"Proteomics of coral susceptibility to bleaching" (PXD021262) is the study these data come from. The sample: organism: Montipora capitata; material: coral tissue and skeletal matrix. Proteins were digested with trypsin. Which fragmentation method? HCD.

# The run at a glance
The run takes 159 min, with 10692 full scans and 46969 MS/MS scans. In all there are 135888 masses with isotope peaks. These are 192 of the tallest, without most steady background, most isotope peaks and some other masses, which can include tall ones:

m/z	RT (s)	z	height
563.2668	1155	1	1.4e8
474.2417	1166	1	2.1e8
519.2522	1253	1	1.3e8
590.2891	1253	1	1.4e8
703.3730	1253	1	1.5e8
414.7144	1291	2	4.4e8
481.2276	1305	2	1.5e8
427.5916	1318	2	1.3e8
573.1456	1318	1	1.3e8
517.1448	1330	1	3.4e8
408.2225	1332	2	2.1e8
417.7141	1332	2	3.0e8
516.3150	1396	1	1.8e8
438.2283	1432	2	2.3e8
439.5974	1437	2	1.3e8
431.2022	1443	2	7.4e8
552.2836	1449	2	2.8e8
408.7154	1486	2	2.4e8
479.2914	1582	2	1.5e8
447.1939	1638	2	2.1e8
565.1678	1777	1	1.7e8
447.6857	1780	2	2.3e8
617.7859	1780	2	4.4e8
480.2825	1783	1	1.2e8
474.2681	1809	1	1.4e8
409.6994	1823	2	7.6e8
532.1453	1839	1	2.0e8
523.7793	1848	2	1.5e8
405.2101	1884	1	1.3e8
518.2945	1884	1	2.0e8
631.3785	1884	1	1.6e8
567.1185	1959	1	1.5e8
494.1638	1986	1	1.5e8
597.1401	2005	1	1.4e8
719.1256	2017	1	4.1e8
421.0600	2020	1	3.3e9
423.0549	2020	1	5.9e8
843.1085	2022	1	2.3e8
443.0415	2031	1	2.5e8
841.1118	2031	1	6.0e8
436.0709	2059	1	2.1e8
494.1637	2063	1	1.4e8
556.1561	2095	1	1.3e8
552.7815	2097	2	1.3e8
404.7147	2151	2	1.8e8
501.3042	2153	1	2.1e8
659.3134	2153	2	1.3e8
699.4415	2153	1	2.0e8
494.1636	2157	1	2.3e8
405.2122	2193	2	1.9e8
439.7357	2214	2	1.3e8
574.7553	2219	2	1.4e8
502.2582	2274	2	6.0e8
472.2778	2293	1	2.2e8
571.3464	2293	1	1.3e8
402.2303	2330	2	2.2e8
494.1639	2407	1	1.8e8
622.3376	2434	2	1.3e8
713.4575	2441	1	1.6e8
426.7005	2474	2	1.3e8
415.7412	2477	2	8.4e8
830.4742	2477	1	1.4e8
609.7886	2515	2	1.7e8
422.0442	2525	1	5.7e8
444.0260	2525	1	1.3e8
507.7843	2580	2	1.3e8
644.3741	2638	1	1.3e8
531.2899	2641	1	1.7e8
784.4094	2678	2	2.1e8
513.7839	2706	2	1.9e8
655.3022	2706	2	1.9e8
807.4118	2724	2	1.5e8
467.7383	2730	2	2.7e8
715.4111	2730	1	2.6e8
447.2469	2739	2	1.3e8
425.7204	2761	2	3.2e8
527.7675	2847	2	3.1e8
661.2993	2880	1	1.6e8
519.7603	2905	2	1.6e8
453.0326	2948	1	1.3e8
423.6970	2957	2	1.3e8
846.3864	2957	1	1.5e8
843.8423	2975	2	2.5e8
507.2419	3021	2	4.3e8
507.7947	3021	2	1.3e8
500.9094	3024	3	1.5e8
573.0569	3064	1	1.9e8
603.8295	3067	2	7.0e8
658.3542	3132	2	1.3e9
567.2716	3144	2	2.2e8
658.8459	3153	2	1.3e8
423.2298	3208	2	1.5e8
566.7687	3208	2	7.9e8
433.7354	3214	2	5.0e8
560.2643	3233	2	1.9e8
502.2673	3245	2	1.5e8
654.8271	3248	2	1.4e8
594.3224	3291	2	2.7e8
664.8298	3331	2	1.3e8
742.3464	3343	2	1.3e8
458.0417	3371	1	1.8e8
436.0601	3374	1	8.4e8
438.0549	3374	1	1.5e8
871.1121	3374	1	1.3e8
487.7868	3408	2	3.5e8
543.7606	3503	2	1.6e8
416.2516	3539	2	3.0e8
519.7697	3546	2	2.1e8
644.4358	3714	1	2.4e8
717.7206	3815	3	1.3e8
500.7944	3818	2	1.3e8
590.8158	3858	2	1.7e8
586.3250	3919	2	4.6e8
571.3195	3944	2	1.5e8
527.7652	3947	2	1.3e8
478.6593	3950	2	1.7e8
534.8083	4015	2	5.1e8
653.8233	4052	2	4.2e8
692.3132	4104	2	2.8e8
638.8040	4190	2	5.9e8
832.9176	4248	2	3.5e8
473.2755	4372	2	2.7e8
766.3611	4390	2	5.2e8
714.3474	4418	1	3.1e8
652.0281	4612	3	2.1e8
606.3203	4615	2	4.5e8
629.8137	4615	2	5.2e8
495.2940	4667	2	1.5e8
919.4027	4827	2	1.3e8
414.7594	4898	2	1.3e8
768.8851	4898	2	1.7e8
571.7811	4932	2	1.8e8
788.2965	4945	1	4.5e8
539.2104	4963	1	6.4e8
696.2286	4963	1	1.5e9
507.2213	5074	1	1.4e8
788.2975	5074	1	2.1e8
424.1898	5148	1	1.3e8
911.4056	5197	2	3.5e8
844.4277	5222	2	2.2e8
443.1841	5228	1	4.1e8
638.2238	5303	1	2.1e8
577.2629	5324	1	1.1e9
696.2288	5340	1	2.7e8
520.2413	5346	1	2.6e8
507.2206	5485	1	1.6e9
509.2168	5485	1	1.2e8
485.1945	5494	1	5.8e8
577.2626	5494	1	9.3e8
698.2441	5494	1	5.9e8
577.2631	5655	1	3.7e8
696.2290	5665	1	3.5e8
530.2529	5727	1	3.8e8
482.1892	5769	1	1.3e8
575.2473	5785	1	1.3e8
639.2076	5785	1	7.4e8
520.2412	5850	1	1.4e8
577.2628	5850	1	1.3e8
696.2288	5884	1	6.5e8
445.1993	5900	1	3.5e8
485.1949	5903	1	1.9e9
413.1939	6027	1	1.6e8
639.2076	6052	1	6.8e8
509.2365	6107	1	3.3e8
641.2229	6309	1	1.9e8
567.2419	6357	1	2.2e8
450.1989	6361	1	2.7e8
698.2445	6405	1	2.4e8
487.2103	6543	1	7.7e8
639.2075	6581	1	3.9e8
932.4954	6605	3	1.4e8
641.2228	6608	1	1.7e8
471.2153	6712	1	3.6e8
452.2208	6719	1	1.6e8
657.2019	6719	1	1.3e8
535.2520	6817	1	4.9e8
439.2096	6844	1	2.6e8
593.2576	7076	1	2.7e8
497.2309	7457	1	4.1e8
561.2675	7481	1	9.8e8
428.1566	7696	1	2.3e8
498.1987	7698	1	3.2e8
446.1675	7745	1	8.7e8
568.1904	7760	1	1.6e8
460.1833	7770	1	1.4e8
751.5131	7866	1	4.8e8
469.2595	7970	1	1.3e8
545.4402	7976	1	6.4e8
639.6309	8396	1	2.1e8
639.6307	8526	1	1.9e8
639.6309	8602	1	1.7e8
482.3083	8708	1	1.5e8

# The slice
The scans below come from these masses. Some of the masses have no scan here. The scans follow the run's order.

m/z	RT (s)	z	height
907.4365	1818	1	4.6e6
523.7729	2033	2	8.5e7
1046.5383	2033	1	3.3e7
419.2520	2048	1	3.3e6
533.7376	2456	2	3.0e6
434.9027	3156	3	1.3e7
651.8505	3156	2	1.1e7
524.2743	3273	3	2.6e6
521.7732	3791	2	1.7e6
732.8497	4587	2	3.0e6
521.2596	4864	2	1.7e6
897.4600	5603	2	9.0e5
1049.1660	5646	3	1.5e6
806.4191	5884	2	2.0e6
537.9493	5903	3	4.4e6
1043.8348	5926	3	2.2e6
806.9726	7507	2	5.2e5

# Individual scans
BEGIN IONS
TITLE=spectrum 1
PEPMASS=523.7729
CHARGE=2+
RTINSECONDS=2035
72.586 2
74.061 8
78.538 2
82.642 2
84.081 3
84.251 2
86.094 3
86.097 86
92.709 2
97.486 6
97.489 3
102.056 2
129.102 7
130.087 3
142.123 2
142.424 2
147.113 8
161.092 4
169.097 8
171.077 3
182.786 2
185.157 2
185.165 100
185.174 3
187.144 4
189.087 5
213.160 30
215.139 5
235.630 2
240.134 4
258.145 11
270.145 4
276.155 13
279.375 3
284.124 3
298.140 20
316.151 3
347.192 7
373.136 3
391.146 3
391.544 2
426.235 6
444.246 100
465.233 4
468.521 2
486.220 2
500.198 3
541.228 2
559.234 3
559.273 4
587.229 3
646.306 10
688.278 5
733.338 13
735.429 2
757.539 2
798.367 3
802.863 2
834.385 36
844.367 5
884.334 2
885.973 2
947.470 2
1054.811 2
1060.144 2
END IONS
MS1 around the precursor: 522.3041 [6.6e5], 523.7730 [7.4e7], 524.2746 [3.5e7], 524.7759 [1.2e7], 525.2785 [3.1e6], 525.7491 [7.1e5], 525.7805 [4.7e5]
First choice: VLTSSDPAEK
ID confidence: very strong
Explained peaks: 444.246 (y4) | 185.165 (a2) | 86.097 (L/I immonium) | 834.385 (y8) | 213.160 (b2) | 298.140 (int(PAE)) | 276.155 (y2) | 733.338 (y7) | 258.145 (y2-H2O) | 646.306 (y6) | 169.097 (int(PA)) | 147.113 (y1) | 74.061 (T immonium) | 347.192 (y3) | 129.102 (y1-H2O) | 426.235 (y4-H2O) | 189.087 (int(TS)) | 215.139 (int(LT)) | 187.144 (int(LT-CO)) | 465.233 (y9-H2O++) | 559.273 (y5) | 161.092 (int(TS-CO)) | 130.087 (y1-NH3) | 84.081 (K-NH3 immonium) | 171.077 (int(TS-H2O)) | 284.124 (int(DPA)) | 391.146 (int(TSSD)) | 947.470 (y9) | 102.056 (E immonium)

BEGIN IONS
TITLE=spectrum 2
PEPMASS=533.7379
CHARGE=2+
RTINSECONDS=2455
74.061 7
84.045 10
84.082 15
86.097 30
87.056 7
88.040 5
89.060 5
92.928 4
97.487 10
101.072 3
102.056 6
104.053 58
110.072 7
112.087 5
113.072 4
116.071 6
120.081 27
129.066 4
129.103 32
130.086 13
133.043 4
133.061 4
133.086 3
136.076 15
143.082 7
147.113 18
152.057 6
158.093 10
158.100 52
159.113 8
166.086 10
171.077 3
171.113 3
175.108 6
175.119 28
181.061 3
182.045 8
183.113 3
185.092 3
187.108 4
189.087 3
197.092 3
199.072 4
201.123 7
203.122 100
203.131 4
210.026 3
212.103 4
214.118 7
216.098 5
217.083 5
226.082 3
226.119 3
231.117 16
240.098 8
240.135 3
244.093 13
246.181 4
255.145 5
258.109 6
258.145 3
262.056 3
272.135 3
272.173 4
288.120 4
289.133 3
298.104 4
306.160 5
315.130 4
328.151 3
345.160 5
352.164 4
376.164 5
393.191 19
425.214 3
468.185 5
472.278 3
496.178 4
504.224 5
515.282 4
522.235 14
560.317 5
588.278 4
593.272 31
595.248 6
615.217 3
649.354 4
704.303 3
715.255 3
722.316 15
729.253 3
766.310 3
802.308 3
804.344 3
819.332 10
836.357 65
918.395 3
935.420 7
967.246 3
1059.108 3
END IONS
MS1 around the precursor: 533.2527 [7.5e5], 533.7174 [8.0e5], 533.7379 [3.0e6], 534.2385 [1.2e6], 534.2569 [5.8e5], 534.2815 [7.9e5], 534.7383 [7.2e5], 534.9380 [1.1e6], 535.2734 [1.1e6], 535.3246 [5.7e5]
First choice: MVNEAESMR
ID confidence: very strong
Explained peaks: 203.122 (a2) | 836.357 (y7) | 104.053 (M immonium) | 593.272 (y5) | 175.119 (y1) | 393.191 (y3) | 231.117 (b2) | 722.316 (y6) | 522.235 (y4) | 244.093 (int(NE)) | 158.093 (y1-NH3) | 819.332 (y7-NH3) | 84.045 (E-H2O immonium) | 935.420 (y8) | 87.056 (N immonium) | 214.118 (int(VN)) | 102.056 (E immonium) | 217.083 (int(ES)) | 216.098 (int(NE-CO)) | 306.160 (y2) | 504.224 (y4-H2O) | 112.087 (R-NH3 immonium) | 376.164 (y3-NH3) | 345.160 (b3) | 315.130 (int(NEA)) | 199.072 (int(ES-H2O)) | 288.120 (int(AES)) | 918.395 (y8-NH3) | 704.303 (y6-H2O) | 226.082 (int(NE-H2O)) | 289.133 (y2-NH3) | 189.087 (int(ES-CO))

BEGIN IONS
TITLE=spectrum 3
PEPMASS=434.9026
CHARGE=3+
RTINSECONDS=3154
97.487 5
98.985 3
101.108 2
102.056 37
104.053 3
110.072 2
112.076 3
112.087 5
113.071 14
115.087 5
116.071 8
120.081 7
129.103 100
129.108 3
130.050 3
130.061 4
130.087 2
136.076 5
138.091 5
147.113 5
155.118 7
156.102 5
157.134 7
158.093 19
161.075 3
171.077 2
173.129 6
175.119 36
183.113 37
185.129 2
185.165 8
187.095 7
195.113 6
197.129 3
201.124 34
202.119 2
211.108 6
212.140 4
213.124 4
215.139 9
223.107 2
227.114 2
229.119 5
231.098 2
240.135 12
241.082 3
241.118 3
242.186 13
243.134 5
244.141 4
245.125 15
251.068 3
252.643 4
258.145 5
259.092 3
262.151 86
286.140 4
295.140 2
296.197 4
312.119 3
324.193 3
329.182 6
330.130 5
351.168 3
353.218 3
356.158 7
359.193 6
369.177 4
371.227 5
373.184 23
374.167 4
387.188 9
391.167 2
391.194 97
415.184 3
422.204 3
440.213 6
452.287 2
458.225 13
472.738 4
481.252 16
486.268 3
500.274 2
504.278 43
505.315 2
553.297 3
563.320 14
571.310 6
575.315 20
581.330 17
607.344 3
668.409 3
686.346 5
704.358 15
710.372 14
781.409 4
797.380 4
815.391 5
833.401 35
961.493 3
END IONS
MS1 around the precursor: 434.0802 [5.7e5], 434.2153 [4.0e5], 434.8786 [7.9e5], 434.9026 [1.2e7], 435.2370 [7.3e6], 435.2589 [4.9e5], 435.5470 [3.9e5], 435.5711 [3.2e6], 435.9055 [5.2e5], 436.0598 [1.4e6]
First choice: no confident match

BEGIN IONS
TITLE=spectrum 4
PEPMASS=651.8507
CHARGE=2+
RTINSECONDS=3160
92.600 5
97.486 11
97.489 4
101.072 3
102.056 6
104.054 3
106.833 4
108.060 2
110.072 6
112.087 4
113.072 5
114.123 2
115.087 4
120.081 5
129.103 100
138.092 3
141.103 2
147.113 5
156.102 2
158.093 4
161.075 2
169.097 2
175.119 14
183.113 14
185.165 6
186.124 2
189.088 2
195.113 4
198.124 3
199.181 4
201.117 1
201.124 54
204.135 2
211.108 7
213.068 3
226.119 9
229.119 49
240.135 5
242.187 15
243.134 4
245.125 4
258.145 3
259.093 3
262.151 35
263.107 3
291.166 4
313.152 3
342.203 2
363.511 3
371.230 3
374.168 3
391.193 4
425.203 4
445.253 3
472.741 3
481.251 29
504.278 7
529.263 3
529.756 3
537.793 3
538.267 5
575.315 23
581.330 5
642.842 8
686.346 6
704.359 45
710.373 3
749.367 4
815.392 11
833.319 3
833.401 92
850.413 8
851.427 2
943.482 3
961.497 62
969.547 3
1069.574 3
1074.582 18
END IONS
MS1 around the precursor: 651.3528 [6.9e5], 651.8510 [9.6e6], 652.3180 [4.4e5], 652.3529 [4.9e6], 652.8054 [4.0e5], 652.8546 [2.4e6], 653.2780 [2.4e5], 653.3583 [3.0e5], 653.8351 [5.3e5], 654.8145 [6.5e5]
First choice: no confident match

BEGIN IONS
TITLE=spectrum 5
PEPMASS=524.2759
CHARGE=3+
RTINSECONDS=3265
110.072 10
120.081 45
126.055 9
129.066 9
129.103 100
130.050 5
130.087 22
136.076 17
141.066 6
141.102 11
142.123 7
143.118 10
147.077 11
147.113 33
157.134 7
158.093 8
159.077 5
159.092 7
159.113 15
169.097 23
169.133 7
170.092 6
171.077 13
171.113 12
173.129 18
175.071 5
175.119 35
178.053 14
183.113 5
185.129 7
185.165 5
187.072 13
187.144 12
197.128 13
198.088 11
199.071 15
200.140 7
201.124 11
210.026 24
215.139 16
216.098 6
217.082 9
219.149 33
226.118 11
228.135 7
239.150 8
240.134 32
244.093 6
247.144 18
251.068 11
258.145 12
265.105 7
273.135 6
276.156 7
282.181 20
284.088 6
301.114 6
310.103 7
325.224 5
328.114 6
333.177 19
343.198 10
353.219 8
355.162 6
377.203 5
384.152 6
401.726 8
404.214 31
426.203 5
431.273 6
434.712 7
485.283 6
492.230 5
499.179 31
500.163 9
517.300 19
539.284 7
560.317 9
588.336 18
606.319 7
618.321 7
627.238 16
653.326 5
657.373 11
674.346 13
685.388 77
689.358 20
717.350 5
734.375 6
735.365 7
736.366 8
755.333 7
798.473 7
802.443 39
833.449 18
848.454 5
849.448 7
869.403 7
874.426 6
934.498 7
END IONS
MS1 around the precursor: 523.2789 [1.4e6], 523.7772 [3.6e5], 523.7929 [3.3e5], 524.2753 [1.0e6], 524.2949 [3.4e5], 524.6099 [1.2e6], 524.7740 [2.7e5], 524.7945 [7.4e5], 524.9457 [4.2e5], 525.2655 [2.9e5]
First choice: QSEGDQKIPALAGEK
ID confidence: very strong
Explained peaks: 129.103 (y1-H2O) | 685.388 (y7) | 147.113 (y1) | 499.179 (b5-H2O) | 404.214 (y4) | 130.087 (y1-NH3) | 282.181 (int(IPA)) | 333.177 (y3) | 517.300 (y5) | 588.336 (y6) | 627.238 (b6-H2O) | 199.071 (b2-NH3) | 258.145 (y2-H2O) | 198.088 (b2-H2O) | 343.198 (y7++) | 500.163 (b5-NH3) | 353.219 (int(PALA)) | 276.156 (y2) | 539.284 (int(PALAGE)) | 434.712 (b8-H2O++) | 798.473 (y8) | 869.403 (b8-NH3) | 755.333 (b7-H2O) | 384.152 (b4-H2O) | 328.114 (b3-NH3) | 301.114 (int(GDQ)) | 216.098 (b2)

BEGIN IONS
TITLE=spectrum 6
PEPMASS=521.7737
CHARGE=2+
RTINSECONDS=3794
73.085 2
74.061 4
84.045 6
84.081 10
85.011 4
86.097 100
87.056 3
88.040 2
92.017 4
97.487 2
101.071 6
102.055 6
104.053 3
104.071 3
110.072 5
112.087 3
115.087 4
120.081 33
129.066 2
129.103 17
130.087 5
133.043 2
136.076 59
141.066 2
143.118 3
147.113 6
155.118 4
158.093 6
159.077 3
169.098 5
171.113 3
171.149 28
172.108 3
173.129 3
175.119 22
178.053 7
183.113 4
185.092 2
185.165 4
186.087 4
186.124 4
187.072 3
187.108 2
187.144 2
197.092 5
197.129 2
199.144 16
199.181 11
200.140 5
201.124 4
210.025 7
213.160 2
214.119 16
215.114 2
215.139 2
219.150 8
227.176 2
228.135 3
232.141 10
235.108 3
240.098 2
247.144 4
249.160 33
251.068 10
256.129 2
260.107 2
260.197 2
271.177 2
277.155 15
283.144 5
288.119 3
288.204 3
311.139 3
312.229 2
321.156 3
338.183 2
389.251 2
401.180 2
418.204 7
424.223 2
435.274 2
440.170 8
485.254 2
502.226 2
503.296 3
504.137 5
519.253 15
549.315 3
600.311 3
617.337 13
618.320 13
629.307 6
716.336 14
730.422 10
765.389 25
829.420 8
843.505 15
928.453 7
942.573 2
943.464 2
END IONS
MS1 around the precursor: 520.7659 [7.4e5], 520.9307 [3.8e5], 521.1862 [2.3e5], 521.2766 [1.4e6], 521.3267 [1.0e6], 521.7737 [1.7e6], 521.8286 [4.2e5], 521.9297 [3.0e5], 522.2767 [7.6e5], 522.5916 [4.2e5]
First choice: IYFVTGEGR via the M+1 peak
ID confidence: very strong
Explained peaks: 86.097 (L/I immonium) | 136.076 (Y immonium) | 120.081 (F immonium) | 249.160 (a2) | 765.389 (y7) | 175.119 (y1) | 519.253 (y5) | 277.155 (b2) | 618.320 (y6) | 232.141 (y2) | 219.150 (int(FV-CO)) | 928.453 (y8) | 418.204 (y4) | 158.093 (y1-NH3) | 102.055 (E immonium) | 84.045 (E-H2O immonium) | 283.144 (int(YF-CO)) | 74.061 (T immonium) | 201.124 (int(VT)) | 183.113 (int(VT-H2O)) | 247.144 (int(FV)) | 600.311 (y6-H2O) | 173.129 (int(VT-CO)) | 311.139 (int(YF)) | 112.087 (R-NH3 immonium) | 159.077 (int(TG)) | 187.072 (int(GE)) | 288.119 (int(TGE)) | 502.226 (y5-NH3) | 424.223 (b3) | 215.114 (y2-NH3) | 141.066 (int(TG-H2O)) | 401.180 (y4-NH3)

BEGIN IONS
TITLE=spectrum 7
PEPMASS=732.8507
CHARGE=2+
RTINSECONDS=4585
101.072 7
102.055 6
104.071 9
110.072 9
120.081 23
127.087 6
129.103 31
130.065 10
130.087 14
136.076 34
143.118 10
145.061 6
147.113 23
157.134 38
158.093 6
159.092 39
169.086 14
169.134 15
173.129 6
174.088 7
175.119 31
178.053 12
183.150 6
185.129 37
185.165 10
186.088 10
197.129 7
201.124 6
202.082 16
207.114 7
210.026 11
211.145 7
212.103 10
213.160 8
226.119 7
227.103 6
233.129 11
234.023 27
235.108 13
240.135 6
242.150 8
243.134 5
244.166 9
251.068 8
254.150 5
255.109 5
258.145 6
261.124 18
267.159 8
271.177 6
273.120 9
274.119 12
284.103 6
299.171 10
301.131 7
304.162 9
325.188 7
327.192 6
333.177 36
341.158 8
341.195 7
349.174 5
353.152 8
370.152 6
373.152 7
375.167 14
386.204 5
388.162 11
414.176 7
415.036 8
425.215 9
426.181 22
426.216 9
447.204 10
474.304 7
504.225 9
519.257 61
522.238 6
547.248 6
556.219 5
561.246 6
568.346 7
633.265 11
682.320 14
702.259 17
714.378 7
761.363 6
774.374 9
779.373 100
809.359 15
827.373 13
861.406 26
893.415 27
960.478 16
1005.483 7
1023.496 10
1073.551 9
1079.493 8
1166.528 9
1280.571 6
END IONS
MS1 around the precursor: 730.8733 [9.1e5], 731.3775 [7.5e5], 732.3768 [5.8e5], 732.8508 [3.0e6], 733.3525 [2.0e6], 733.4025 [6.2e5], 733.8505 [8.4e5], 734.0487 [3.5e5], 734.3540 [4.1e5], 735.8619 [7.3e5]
First choice: IANSWNPYWGEK
ID confidence: very strong
Explained peaks: 779.373 (y6) | 519.257 (y4) | 159.092 (W immonium) | 157.134 (a2) | 185.129 (b2) | 333.177 (y3) | 136.076 (Y immonium) | 129.103 (y1-H2O) | 893.415 (y7) | 147.113 (y1) | 130.087 (y1-NH3) | 375.167 (int(NPY)) | 682.320 (y5) | 633.265 (int(PYWGE)) | 388.162 (int(NSW)) | 447.204 (int(PYW)) | 299.171 (b3) | 1166.528 (y9) | 504.225 (int(PYWG)) | 273.120 (int(ANS)) | 1079.493 (y8) | 373.152 (int(WGE)) | 258.145 (y2-H2O) | 561.246 (int(WNPY)) | 1280.571 (y10) | 102.055 (E immonium) | 271.177 (a3) | 761.363 (y6-H2O) | 370.152 (int(NSW-H2O)) | 386.204 (b4) | 255.109 (int(ANS-H2O))

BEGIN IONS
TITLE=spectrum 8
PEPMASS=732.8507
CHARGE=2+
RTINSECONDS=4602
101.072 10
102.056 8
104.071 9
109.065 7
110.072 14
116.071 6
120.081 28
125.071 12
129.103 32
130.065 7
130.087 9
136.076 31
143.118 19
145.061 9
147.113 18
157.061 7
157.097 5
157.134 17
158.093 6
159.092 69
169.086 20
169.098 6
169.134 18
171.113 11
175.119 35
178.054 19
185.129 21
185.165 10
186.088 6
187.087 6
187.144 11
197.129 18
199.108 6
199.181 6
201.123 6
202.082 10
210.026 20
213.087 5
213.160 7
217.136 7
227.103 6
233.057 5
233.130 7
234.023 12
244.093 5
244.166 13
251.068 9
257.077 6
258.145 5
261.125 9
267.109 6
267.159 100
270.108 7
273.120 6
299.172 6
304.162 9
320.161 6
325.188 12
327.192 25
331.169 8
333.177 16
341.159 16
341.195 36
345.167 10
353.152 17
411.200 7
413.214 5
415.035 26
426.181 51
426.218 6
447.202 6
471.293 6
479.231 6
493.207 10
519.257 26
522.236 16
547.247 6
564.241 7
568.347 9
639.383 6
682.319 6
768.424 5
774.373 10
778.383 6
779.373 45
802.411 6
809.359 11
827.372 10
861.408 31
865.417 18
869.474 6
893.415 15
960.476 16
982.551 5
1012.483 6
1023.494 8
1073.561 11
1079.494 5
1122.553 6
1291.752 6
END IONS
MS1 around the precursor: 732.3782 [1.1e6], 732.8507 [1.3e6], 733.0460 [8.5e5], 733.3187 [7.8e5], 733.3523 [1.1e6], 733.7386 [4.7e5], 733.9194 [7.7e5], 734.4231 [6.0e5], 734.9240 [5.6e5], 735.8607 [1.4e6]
Same precursor as scan 7 and at about the same time. Shared peaks include that scan's b3, y1, y3, y4, y5, y6, y7 and y8.
First choice: IANSWNPYWGEK
ID confidence: very strong
Explained peaks: 159.092 (W immonium) | 779.373 (y6) | 129.103 (y1-H2O) | 136.076 (Y immonium) | 519.257 (y4) | 185.129 (b2) | 147.113 (y1) | 157.134 (a2) | 333.177 (y3) | 893.415 (y7) | 130.087 (y1-NH3) | 102.056 (E immonium) | 682.319 (y5) | 299.172 (b3) | 273.120 (int(ANS)) | 447.202 (int(PYW)) | 258.145 (y2-H2O) | 1079.494 (y8)

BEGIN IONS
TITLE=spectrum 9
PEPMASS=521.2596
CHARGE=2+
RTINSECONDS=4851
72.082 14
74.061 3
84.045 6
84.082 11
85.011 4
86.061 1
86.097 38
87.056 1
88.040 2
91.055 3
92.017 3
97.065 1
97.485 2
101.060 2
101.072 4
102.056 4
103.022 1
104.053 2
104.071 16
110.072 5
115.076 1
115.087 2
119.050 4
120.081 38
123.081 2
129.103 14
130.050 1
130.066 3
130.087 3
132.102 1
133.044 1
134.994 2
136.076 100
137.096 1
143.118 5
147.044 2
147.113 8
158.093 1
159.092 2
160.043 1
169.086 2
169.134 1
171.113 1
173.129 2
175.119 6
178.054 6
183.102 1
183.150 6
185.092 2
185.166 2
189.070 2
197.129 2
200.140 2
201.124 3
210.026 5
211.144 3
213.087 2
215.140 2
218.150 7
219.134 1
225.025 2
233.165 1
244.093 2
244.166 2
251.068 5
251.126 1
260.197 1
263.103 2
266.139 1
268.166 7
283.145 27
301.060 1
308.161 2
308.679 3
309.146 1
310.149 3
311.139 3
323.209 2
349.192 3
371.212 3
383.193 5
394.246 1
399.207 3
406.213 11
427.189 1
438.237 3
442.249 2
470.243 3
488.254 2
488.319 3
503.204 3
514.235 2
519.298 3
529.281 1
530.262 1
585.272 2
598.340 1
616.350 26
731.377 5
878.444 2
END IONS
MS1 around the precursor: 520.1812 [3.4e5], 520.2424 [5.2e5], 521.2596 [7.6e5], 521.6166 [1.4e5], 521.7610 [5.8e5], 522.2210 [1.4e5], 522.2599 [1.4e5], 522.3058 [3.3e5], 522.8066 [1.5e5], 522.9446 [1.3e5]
First choice: YFDPLGMAK
ID confidence: very strong
Explained peaks: 136.076 (Y immonium) | 86.097 (L/I immonium) | 120.081 (F immonium) | 283.145 (a2) | 616.350 (y6) | 129.103 (y1-H2O) | 406.213 (y4) | 84.082 (K-NH3 immonium) | 147.113 (y1) | 218.150 (y2) | 268.166 (int(PLG)) | 183.150 (int(PL-CO)) | 143.118 (int(LG-CO)) | 731.377 (y7) | 383.193 (int(DPLG)) | 201.124 (y2-NH3) | 211.144 (int(PL)) | 399.207 (int(PLGM)) | 130.087 (y1-NH3) | 349.192 (y3) | 519.298 (y5) | 311.139 (b2) | 470.243 (int(PLGMA)) | 308.679 (y6++) | 104.053 (M immonium) | 185.092 (int(DP-CO)) | 263.103 (int(FD)) | 878.444 (y8) | 200.140 (y2-H2O) | 213.087 (int(DP)) | 88.040 (D immonium) | 189.070 (int(GM)) | 171.113 (int(LG))

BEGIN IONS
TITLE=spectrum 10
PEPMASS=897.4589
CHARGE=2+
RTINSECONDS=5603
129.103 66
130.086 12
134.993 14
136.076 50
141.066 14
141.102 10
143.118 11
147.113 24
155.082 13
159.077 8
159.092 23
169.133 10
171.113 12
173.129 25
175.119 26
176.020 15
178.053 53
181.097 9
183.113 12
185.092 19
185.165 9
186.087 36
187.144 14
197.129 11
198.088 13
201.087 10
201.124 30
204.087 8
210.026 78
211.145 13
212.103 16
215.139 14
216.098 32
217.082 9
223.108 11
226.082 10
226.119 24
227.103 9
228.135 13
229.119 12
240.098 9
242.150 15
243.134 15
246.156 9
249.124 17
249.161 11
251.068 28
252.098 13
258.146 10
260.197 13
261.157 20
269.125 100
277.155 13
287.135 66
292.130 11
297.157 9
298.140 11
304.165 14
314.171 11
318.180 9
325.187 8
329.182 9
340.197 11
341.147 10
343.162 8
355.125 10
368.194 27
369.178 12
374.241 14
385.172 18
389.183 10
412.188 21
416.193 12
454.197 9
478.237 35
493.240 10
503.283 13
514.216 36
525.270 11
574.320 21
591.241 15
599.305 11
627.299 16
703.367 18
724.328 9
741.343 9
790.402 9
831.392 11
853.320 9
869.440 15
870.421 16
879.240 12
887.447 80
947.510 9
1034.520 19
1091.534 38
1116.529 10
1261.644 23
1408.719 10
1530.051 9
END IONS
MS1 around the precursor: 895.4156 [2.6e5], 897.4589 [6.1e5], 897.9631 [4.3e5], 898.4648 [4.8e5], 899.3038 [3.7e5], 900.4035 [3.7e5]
First choice: ANTVFGLGFPSEAELNK
ID confidence: very strong
Explained peaks: 269.125 (b3-H2O) | 887.447 (y8) | 129.103 (y1-H2O) | 287.135 (b3) | 514.216 (int(PSEAE)) | 186.087 (b2) | 368.194 (b4-H2O) | 147.113 (y1) | 1261.644 (y12) | 574.320 (y5) | 261.157 (y2) | 1034.520 (y9) | 385.172 (int(PSEA)) | 870.421 (y8-NH3) | 627.299 (int(PSEAEL)) | 869.440 (y8-H2O) | 374.241 (y3) | 304.165 (int(VFG)) | 228.135 (int(GLG)) | 503.283 (y4) | 369.178 (b4-NH3) | 130.086 (y1-NH3) | 314.171 (int(AEL)) | 389.183 (int(GFPS)) | 1408.719 (y13) | 318.180 (int(FGL)) | 790.402 (y7)

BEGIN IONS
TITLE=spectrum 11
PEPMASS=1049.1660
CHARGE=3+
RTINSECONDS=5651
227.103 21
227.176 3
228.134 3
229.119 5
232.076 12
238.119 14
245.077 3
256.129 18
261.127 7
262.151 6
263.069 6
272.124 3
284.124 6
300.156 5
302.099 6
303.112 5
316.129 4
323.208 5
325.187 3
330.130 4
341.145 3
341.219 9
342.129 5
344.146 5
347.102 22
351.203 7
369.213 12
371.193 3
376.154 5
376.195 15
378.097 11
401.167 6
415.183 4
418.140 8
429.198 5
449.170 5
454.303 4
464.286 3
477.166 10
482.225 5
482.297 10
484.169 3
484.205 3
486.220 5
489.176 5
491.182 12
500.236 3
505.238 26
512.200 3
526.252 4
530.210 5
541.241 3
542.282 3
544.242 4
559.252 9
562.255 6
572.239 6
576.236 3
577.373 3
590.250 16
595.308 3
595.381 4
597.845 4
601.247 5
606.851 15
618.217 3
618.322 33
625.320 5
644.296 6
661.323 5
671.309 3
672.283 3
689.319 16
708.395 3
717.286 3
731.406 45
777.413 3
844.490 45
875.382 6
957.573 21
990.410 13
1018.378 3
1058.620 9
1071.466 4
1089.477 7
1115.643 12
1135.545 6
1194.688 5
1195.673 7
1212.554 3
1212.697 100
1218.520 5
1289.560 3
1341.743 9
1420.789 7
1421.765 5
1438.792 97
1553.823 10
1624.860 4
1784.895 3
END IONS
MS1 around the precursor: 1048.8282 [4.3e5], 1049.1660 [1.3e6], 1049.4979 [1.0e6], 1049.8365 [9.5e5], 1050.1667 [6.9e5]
First choice: LM[+15.9949]N[+0.9840]DVVGEEVEAAC[+57.0215]ADPEPGTVILLENSR via the M+1 peak
ID confidence: strong
Explained peaks: 731.406 (y6) | 844.490 (y7) | 618.322 (y5) | 505.238 (y4) | 347.102 (int(C[+57.0215]AD)) | 256.129 (int(PGT)) | 689.319 (b6) | 590.250 (b5) | 376.195 (y3) | 238.119 (int(PGT-H2O)) | 491.182 (b4) | 378.097 (int(M[+15.9949]N[+0.9840]D)) | 477.166 (int(M[+15.9949]N[+0.9840]DV)) | 418.140 (int(AC[+57.0215]AD)) | 261.127 (b2) | 572.239 (b5-H2O) | 262.151 (y2) | 1135.545 (y21++) | 284.124 (int(ADP)) | 875.382 (b8) | 562.255 (a5) | 342.129 (int(DPE)) | 661.323 (a6) | 482.225 (int(PEPGT)) | 303.112 (int(AAC[+57.0215])) | 300.156 (int(VEA)) | 625.320 (b6-CH4SO) | 376.154 (b3) | 429.198 (int(N[+0.9840]DVV)) | 415.183 (int(VGEE)) | 526.252 (b5-CH4SO) | 330.130 (int(N[+0.9840]DV)) | 671.309 (b6-H2O) | 272.124 (int(EAA)) | 371.193 (int(DVVG))

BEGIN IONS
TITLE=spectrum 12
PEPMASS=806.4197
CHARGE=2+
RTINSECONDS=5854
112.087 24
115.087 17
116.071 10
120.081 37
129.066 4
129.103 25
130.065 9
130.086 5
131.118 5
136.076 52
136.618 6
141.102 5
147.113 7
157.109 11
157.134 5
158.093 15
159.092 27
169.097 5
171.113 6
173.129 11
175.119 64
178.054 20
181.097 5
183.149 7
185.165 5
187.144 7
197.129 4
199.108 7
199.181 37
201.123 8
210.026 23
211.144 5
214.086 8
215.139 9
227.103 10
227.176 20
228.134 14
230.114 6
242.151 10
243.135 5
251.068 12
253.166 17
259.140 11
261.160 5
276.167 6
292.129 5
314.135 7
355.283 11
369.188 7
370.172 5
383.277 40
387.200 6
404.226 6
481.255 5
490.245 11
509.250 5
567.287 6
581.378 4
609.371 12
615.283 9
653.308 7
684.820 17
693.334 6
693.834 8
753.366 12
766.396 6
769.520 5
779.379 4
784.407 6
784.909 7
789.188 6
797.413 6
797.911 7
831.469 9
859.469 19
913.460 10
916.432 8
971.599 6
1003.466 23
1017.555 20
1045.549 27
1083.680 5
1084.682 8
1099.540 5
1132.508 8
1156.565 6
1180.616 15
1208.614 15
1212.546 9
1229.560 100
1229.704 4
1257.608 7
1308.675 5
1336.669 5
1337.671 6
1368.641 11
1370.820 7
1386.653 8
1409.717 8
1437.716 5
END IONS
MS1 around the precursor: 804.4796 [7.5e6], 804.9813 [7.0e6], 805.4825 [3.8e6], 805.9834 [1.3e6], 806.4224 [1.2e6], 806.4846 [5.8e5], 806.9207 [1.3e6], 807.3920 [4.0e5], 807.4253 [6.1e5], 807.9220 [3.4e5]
First choice: ILRPESYWYQTR
ID confidence: very strong
Explained peaks: 1229.560 (y9) | 175.119 (y1) | 136.076 (Y immonium) | 383.277 (b3) | 199.181 (a2) | 159.092 (W immonium) | 1045.549 (b8) | 112.087 (R-NH3 immonium) | 1003.466 (y7) | 1017.555 (a8) | 227.176 (b2) | 859.469 (b7) | 684.820 (y10-NH3++) | 158.093 (y1-NH3) | 1180.616 (a9) | 1208.614 (b9) | 753.366 (y5) | 609.371 (b5) | 355.283 (a3) | 1368.641 (y10-NH3) | 157.109 (y1-H2O) | 259.140 (y2-NH3) | 227.103 (int(PE)) | 831.469 (a7) | 615.283 (y9++) | 916.432 (y6) | 1132.508 (y8) | 1409.717 (a11) | 693.834 (y10++ M+1) | 797.911 (precursor-NH3++) | 199.108 (int(PE-CO)) | 314.135 (int(PES)) | 693.334 (y10++) | 567.287 (y4) | 1337.671 (b10 M+1) | 276.167 (y2) | 387.200 (y3-NH3) | 797.413 (precursor-H2O++) | 230.114 (int(QT)) | 404.226 (y3) | 1308.675 (a10) | 1336.669 (b10) | 292.129 (int(YQ)) | 1437.716 (b11) | 581.378 (a5)

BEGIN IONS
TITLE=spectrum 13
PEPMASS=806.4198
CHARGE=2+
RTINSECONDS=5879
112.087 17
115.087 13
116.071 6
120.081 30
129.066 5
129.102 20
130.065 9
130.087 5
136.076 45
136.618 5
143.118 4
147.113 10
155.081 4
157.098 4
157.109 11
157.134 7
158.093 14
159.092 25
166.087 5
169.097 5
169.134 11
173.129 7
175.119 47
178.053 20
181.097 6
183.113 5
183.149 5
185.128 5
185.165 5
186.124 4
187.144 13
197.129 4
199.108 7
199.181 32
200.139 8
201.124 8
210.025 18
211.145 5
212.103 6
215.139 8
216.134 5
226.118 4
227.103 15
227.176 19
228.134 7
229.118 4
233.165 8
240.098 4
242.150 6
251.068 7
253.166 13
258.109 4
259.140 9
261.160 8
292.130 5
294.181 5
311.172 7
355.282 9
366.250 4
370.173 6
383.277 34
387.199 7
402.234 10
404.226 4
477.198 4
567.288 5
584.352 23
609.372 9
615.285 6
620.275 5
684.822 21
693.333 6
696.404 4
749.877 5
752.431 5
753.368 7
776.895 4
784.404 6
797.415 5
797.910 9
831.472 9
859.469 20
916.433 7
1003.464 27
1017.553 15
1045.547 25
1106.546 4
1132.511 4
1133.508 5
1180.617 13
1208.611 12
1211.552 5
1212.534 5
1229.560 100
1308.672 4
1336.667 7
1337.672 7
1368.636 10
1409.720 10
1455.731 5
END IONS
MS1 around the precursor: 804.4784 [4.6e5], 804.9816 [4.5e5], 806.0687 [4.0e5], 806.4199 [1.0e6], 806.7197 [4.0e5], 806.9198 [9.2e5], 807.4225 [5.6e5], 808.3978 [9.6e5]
The same precursor as scan 12 and at about the same time. Recurring here: that scan's y4, y5, y6, y7, y8, y9, y9++ and y10++.
First choice: ILRPESYWYQTR
ID confidence: very strong
Explained peaks: 1229.560 (y9) | 175.119 (y1) | 136.076 (Y immonium) | 383.277 (b3) | 199.181 (a2) | 1003.464 (y7) | 1045.547 (b8) | 159.092 (W immonium) | 684.822 (y10-NH3++) | 859.469 (b7) | 227.176 (b2) | 112.087 (R-NH3 immonium) | 227.103 (int(PE)) | 1017.553 (a8) | 158.093 (y1-NH3) | 1180.617 (a9) | 1208.611 (b9) | 157.109 (y1-H2O) | 1368.636 (y10-NH3) | 355.282 (a3) | 831.472 (a7) | 797.910 (precursor-NH3++) | 259.140 (y2-NH3) | 609.372 (b5) | 916.433 (y6) | 753.368 (y5) | 1337.672 (b10 M+1) | 1336.667 (b10) | 387.199 (y3-NH3) | 199.108 (int(PE-CO)) | 615.285 (y9++) | 693.333 (y10++) | 567.288 (y4) | 1212.534 (y9-NH3) | 749.877 (y11++) | 292.130 (int(YQ)) | 1211.552 (y9-H2O) | 1133.508 (y8 M+1) | 797.415 (precursor-H2O++) | 477.198 (int(PESY)) | 404.226 (y3) | 366.250 (b3-NH3) | 1308.672 (a10) | 696.404 (b6) | 1132.511 (y8)

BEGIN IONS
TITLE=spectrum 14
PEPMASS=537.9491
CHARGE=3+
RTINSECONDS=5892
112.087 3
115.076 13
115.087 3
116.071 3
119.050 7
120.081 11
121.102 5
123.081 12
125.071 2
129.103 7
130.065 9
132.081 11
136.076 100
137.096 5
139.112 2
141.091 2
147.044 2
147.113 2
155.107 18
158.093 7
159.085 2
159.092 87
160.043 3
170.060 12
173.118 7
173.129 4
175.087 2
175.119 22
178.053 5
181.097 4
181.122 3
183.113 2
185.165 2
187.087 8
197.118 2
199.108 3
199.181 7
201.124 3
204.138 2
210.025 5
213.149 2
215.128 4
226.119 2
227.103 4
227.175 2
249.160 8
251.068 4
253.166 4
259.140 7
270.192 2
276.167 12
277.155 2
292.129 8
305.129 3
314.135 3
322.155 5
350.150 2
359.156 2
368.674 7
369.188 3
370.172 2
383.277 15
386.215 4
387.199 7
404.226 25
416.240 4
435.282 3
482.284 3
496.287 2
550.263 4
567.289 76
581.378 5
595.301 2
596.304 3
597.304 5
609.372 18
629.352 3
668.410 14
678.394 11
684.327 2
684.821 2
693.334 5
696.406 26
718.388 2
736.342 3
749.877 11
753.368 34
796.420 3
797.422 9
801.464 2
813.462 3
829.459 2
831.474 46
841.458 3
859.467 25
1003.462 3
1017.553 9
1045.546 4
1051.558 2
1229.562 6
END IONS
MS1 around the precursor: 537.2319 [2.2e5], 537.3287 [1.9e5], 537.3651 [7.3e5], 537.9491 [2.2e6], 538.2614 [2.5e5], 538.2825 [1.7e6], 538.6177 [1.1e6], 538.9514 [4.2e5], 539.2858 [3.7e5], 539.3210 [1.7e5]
The same neutral mass as scan 13, in a different charge state and at about the same time. Shared peaks include that scan's y1, y3, y4, y5, y7, y9, y10++ and y11++.
First choice: ILRPESYWYQTR
ID confidence: very strong
Explained peaks: 136.076 (Y immonium) | 159.092 (W immonium) | 567.289 (y4) | 831.474 (a7) | 753.368 (y5) | 696.406 (b6) | 859.467 (b7) | 404.226 (y3) | 175.119 (y1) | 609.372 (b5) | 383.277 (b3) | 668.410 (a6) | 276.167 (y2) | 678.394 (b6-H2O) | 749.877 (y11++) | 1017.553 (a8) | 292.129 (int(YQ)) | 387.199 (y3-NH3) | 199.181 (a2) | 158.093 (y1-NH3) | 368.674 (y5-NH3++) | 259.140 (y2-NH3) | 1229.562 (y9) | 322.155 (int(YW-CO)) | 693.334 (y10++) | 581.378 (a5) | 227.103 (int(PE)) | 1045.546 (b8) | 386.215 (y3-H2O) | 550.263 (y4-NH3) | 841.458 (b7-H2O) | 199.108 (int(PE-CO)) | 112.087 (R-NH3 immonium) | 314.135 (int(PES)) | 1003.462 (y7) | 736.342 (y5-NH3) | 496.287 (int(LRPE)) | 227.175 (b2) | 270.192 (int(LR)) | 684.327 (y10-H2O++) | 350.150 (int(YW)) | 684.821 (y10-NH3++)

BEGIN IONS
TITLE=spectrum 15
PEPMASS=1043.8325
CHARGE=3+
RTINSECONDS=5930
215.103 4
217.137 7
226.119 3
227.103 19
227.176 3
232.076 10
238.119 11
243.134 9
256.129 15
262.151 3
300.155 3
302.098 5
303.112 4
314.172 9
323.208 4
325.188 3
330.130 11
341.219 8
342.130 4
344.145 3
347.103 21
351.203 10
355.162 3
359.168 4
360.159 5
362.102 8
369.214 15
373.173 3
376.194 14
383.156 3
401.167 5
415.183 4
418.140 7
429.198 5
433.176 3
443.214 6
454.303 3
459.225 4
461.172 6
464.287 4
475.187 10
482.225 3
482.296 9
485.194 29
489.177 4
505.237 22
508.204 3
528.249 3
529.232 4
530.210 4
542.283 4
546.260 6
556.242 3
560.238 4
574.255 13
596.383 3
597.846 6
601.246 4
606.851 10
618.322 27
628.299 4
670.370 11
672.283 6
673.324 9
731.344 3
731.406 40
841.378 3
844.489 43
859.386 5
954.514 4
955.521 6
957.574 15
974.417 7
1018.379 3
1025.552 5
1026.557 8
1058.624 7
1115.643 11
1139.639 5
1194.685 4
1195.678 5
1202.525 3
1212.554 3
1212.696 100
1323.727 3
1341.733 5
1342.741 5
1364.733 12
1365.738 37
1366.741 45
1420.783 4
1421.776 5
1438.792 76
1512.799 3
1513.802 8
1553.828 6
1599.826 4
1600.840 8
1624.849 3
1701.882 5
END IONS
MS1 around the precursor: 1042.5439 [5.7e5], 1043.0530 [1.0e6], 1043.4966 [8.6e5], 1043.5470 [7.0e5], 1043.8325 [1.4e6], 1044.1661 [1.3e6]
First choice: LMN[+0.9840]DVVGEEVEAAC[+57.0215]ADPEPGTVILLENSR via the M+1 peak
ID confidence: strong
Explained peaks: 844.489 (y7) | 731.406 (y6) | 618.322 (y5) | 505.237 (y4) | 347.103 (int(C[+57.0215]AD)) | 256.129 (int(PGT)) | 376.194 (y3) | 574.255 (b5) | 238.119 (int(PGT-H2O)) | 330.130 (int(N[+0.9840]DV)) | 475.187 (b4) | 314.172 (int(DVV)) | 673.324 (b6) | 362.102 (int(MN[+0.9840]D)) | 418.140 (int(AC[+57.0215]AD)) | 217.137 (a2) | 546.260 (a5) | 461.172 (int(MN[+0.9840]DV)) | 429.198 (int(N[+0.9840]DVV)) | 859.386 (b8) | 360.159 (b3) | 303.112 (int(AAC[+57.0215])) | 359.168 (y3-NH3) | 415.183 (int(VGEE)) | 342.130 (int(DPE)) | 482.225 (int(PEPGT)) | 262.151 (y2) | 556.242 (b5-H2O) | 841.378 (b8-H2O) | 300.155 (int(VEA))

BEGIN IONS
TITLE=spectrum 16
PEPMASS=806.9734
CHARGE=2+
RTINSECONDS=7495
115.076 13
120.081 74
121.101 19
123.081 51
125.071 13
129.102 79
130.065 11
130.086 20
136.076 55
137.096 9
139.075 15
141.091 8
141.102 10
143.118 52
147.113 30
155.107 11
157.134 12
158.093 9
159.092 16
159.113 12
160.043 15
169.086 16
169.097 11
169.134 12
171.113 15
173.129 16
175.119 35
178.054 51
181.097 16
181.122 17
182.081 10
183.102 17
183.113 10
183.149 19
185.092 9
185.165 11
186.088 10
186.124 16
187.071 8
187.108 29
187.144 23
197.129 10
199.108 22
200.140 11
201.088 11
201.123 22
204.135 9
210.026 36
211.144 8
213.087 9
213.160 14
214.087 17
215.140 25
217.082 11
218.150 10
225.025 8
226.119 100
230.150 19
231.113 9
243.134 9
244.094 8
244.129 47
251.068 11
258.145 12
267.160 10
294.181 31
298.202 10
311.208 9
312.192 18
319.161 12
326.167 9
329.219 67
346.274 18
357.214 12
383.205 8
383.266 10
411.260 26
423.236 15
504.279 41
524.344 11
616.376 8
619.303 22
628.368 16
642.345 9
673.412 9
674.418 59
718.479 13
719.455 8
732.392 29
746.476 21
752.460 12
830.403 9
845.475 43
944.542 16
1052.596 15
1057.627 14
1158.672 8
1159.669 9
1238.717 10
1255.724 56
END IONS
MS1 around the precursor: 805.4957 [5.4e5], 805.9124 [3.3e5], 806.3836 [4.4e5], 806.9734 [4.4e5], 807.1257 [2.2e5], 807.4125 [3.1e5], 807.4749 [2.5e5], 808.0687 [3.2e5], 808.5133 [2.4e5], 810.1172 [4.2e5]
First choice: VSGIPTLVLLDGKDGK via the M+1 peak
ID confidence: very strong
Explained peaks: 226.119 (b3-H2O) | 129.102 (y1-H2O) | 329.219 (a4) | 1255.724 (y12) | 244.129 (b3) | 845.475 (y8) | 504.279 (y5) | 294.181 (int(IPT-H2O)) | 147.113 (y1) | 732.392 (y7) | 187.108 (b2) | 411.260 (int(PTLV)) | 619.303 (y6) | 130.086 (y1-NH3) | 312.192 (int(IPT)) | 944.542 (y9) | 186.124 (y2-H2O) | 628.368 (y12++) | 1057.627 (y10) | 258.145 (int(SGI)) | 357.214 (b4) | 159.113 (a2) | 319.161 (y3) | 524.344 (int(PTLVL)) | 169.097 (b2-H2O) | 1159.669 (y11 M+1) | 204.135 (y2) | 1158.672 (y11)

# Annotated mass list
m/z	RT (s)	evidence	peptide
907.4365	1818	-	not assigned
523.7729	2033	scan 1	VLTSSDPAEK
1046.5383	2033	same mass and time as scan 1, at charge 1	VLTSSDPAEK
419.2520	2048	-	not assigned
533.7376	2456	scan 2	MVNEAESMR
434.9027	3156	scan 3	not assigned
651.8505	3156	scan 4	not assigned
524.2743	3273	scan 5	QSEGDQKIPALAGEK
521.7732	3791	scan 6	IYFVTGEGR via the M+1 peak
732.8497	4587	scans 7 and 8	IANSWNPYWGEK
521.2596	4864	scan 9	YFDPLGMAK
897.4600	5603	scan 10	ANTVFGLGFPSEAELNK
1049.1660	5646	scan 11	LM[+15.9949]N[+0.9840]DVVGEEVEAAC[+57.0215]ADPEPGTVILLENSR via the M+1 peak
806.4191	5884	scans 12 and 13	ILRPESYWYQTR
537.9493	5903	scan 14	ILRPESYWYQTR
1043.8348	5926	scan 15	LMN[+0.9840]DVVGEEVEAAC[+57.0215]ADPEPGTVILLENSR via the M+1 peak
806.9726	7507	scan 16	VSGIPTLVLLDGKDGK via the M+1 peak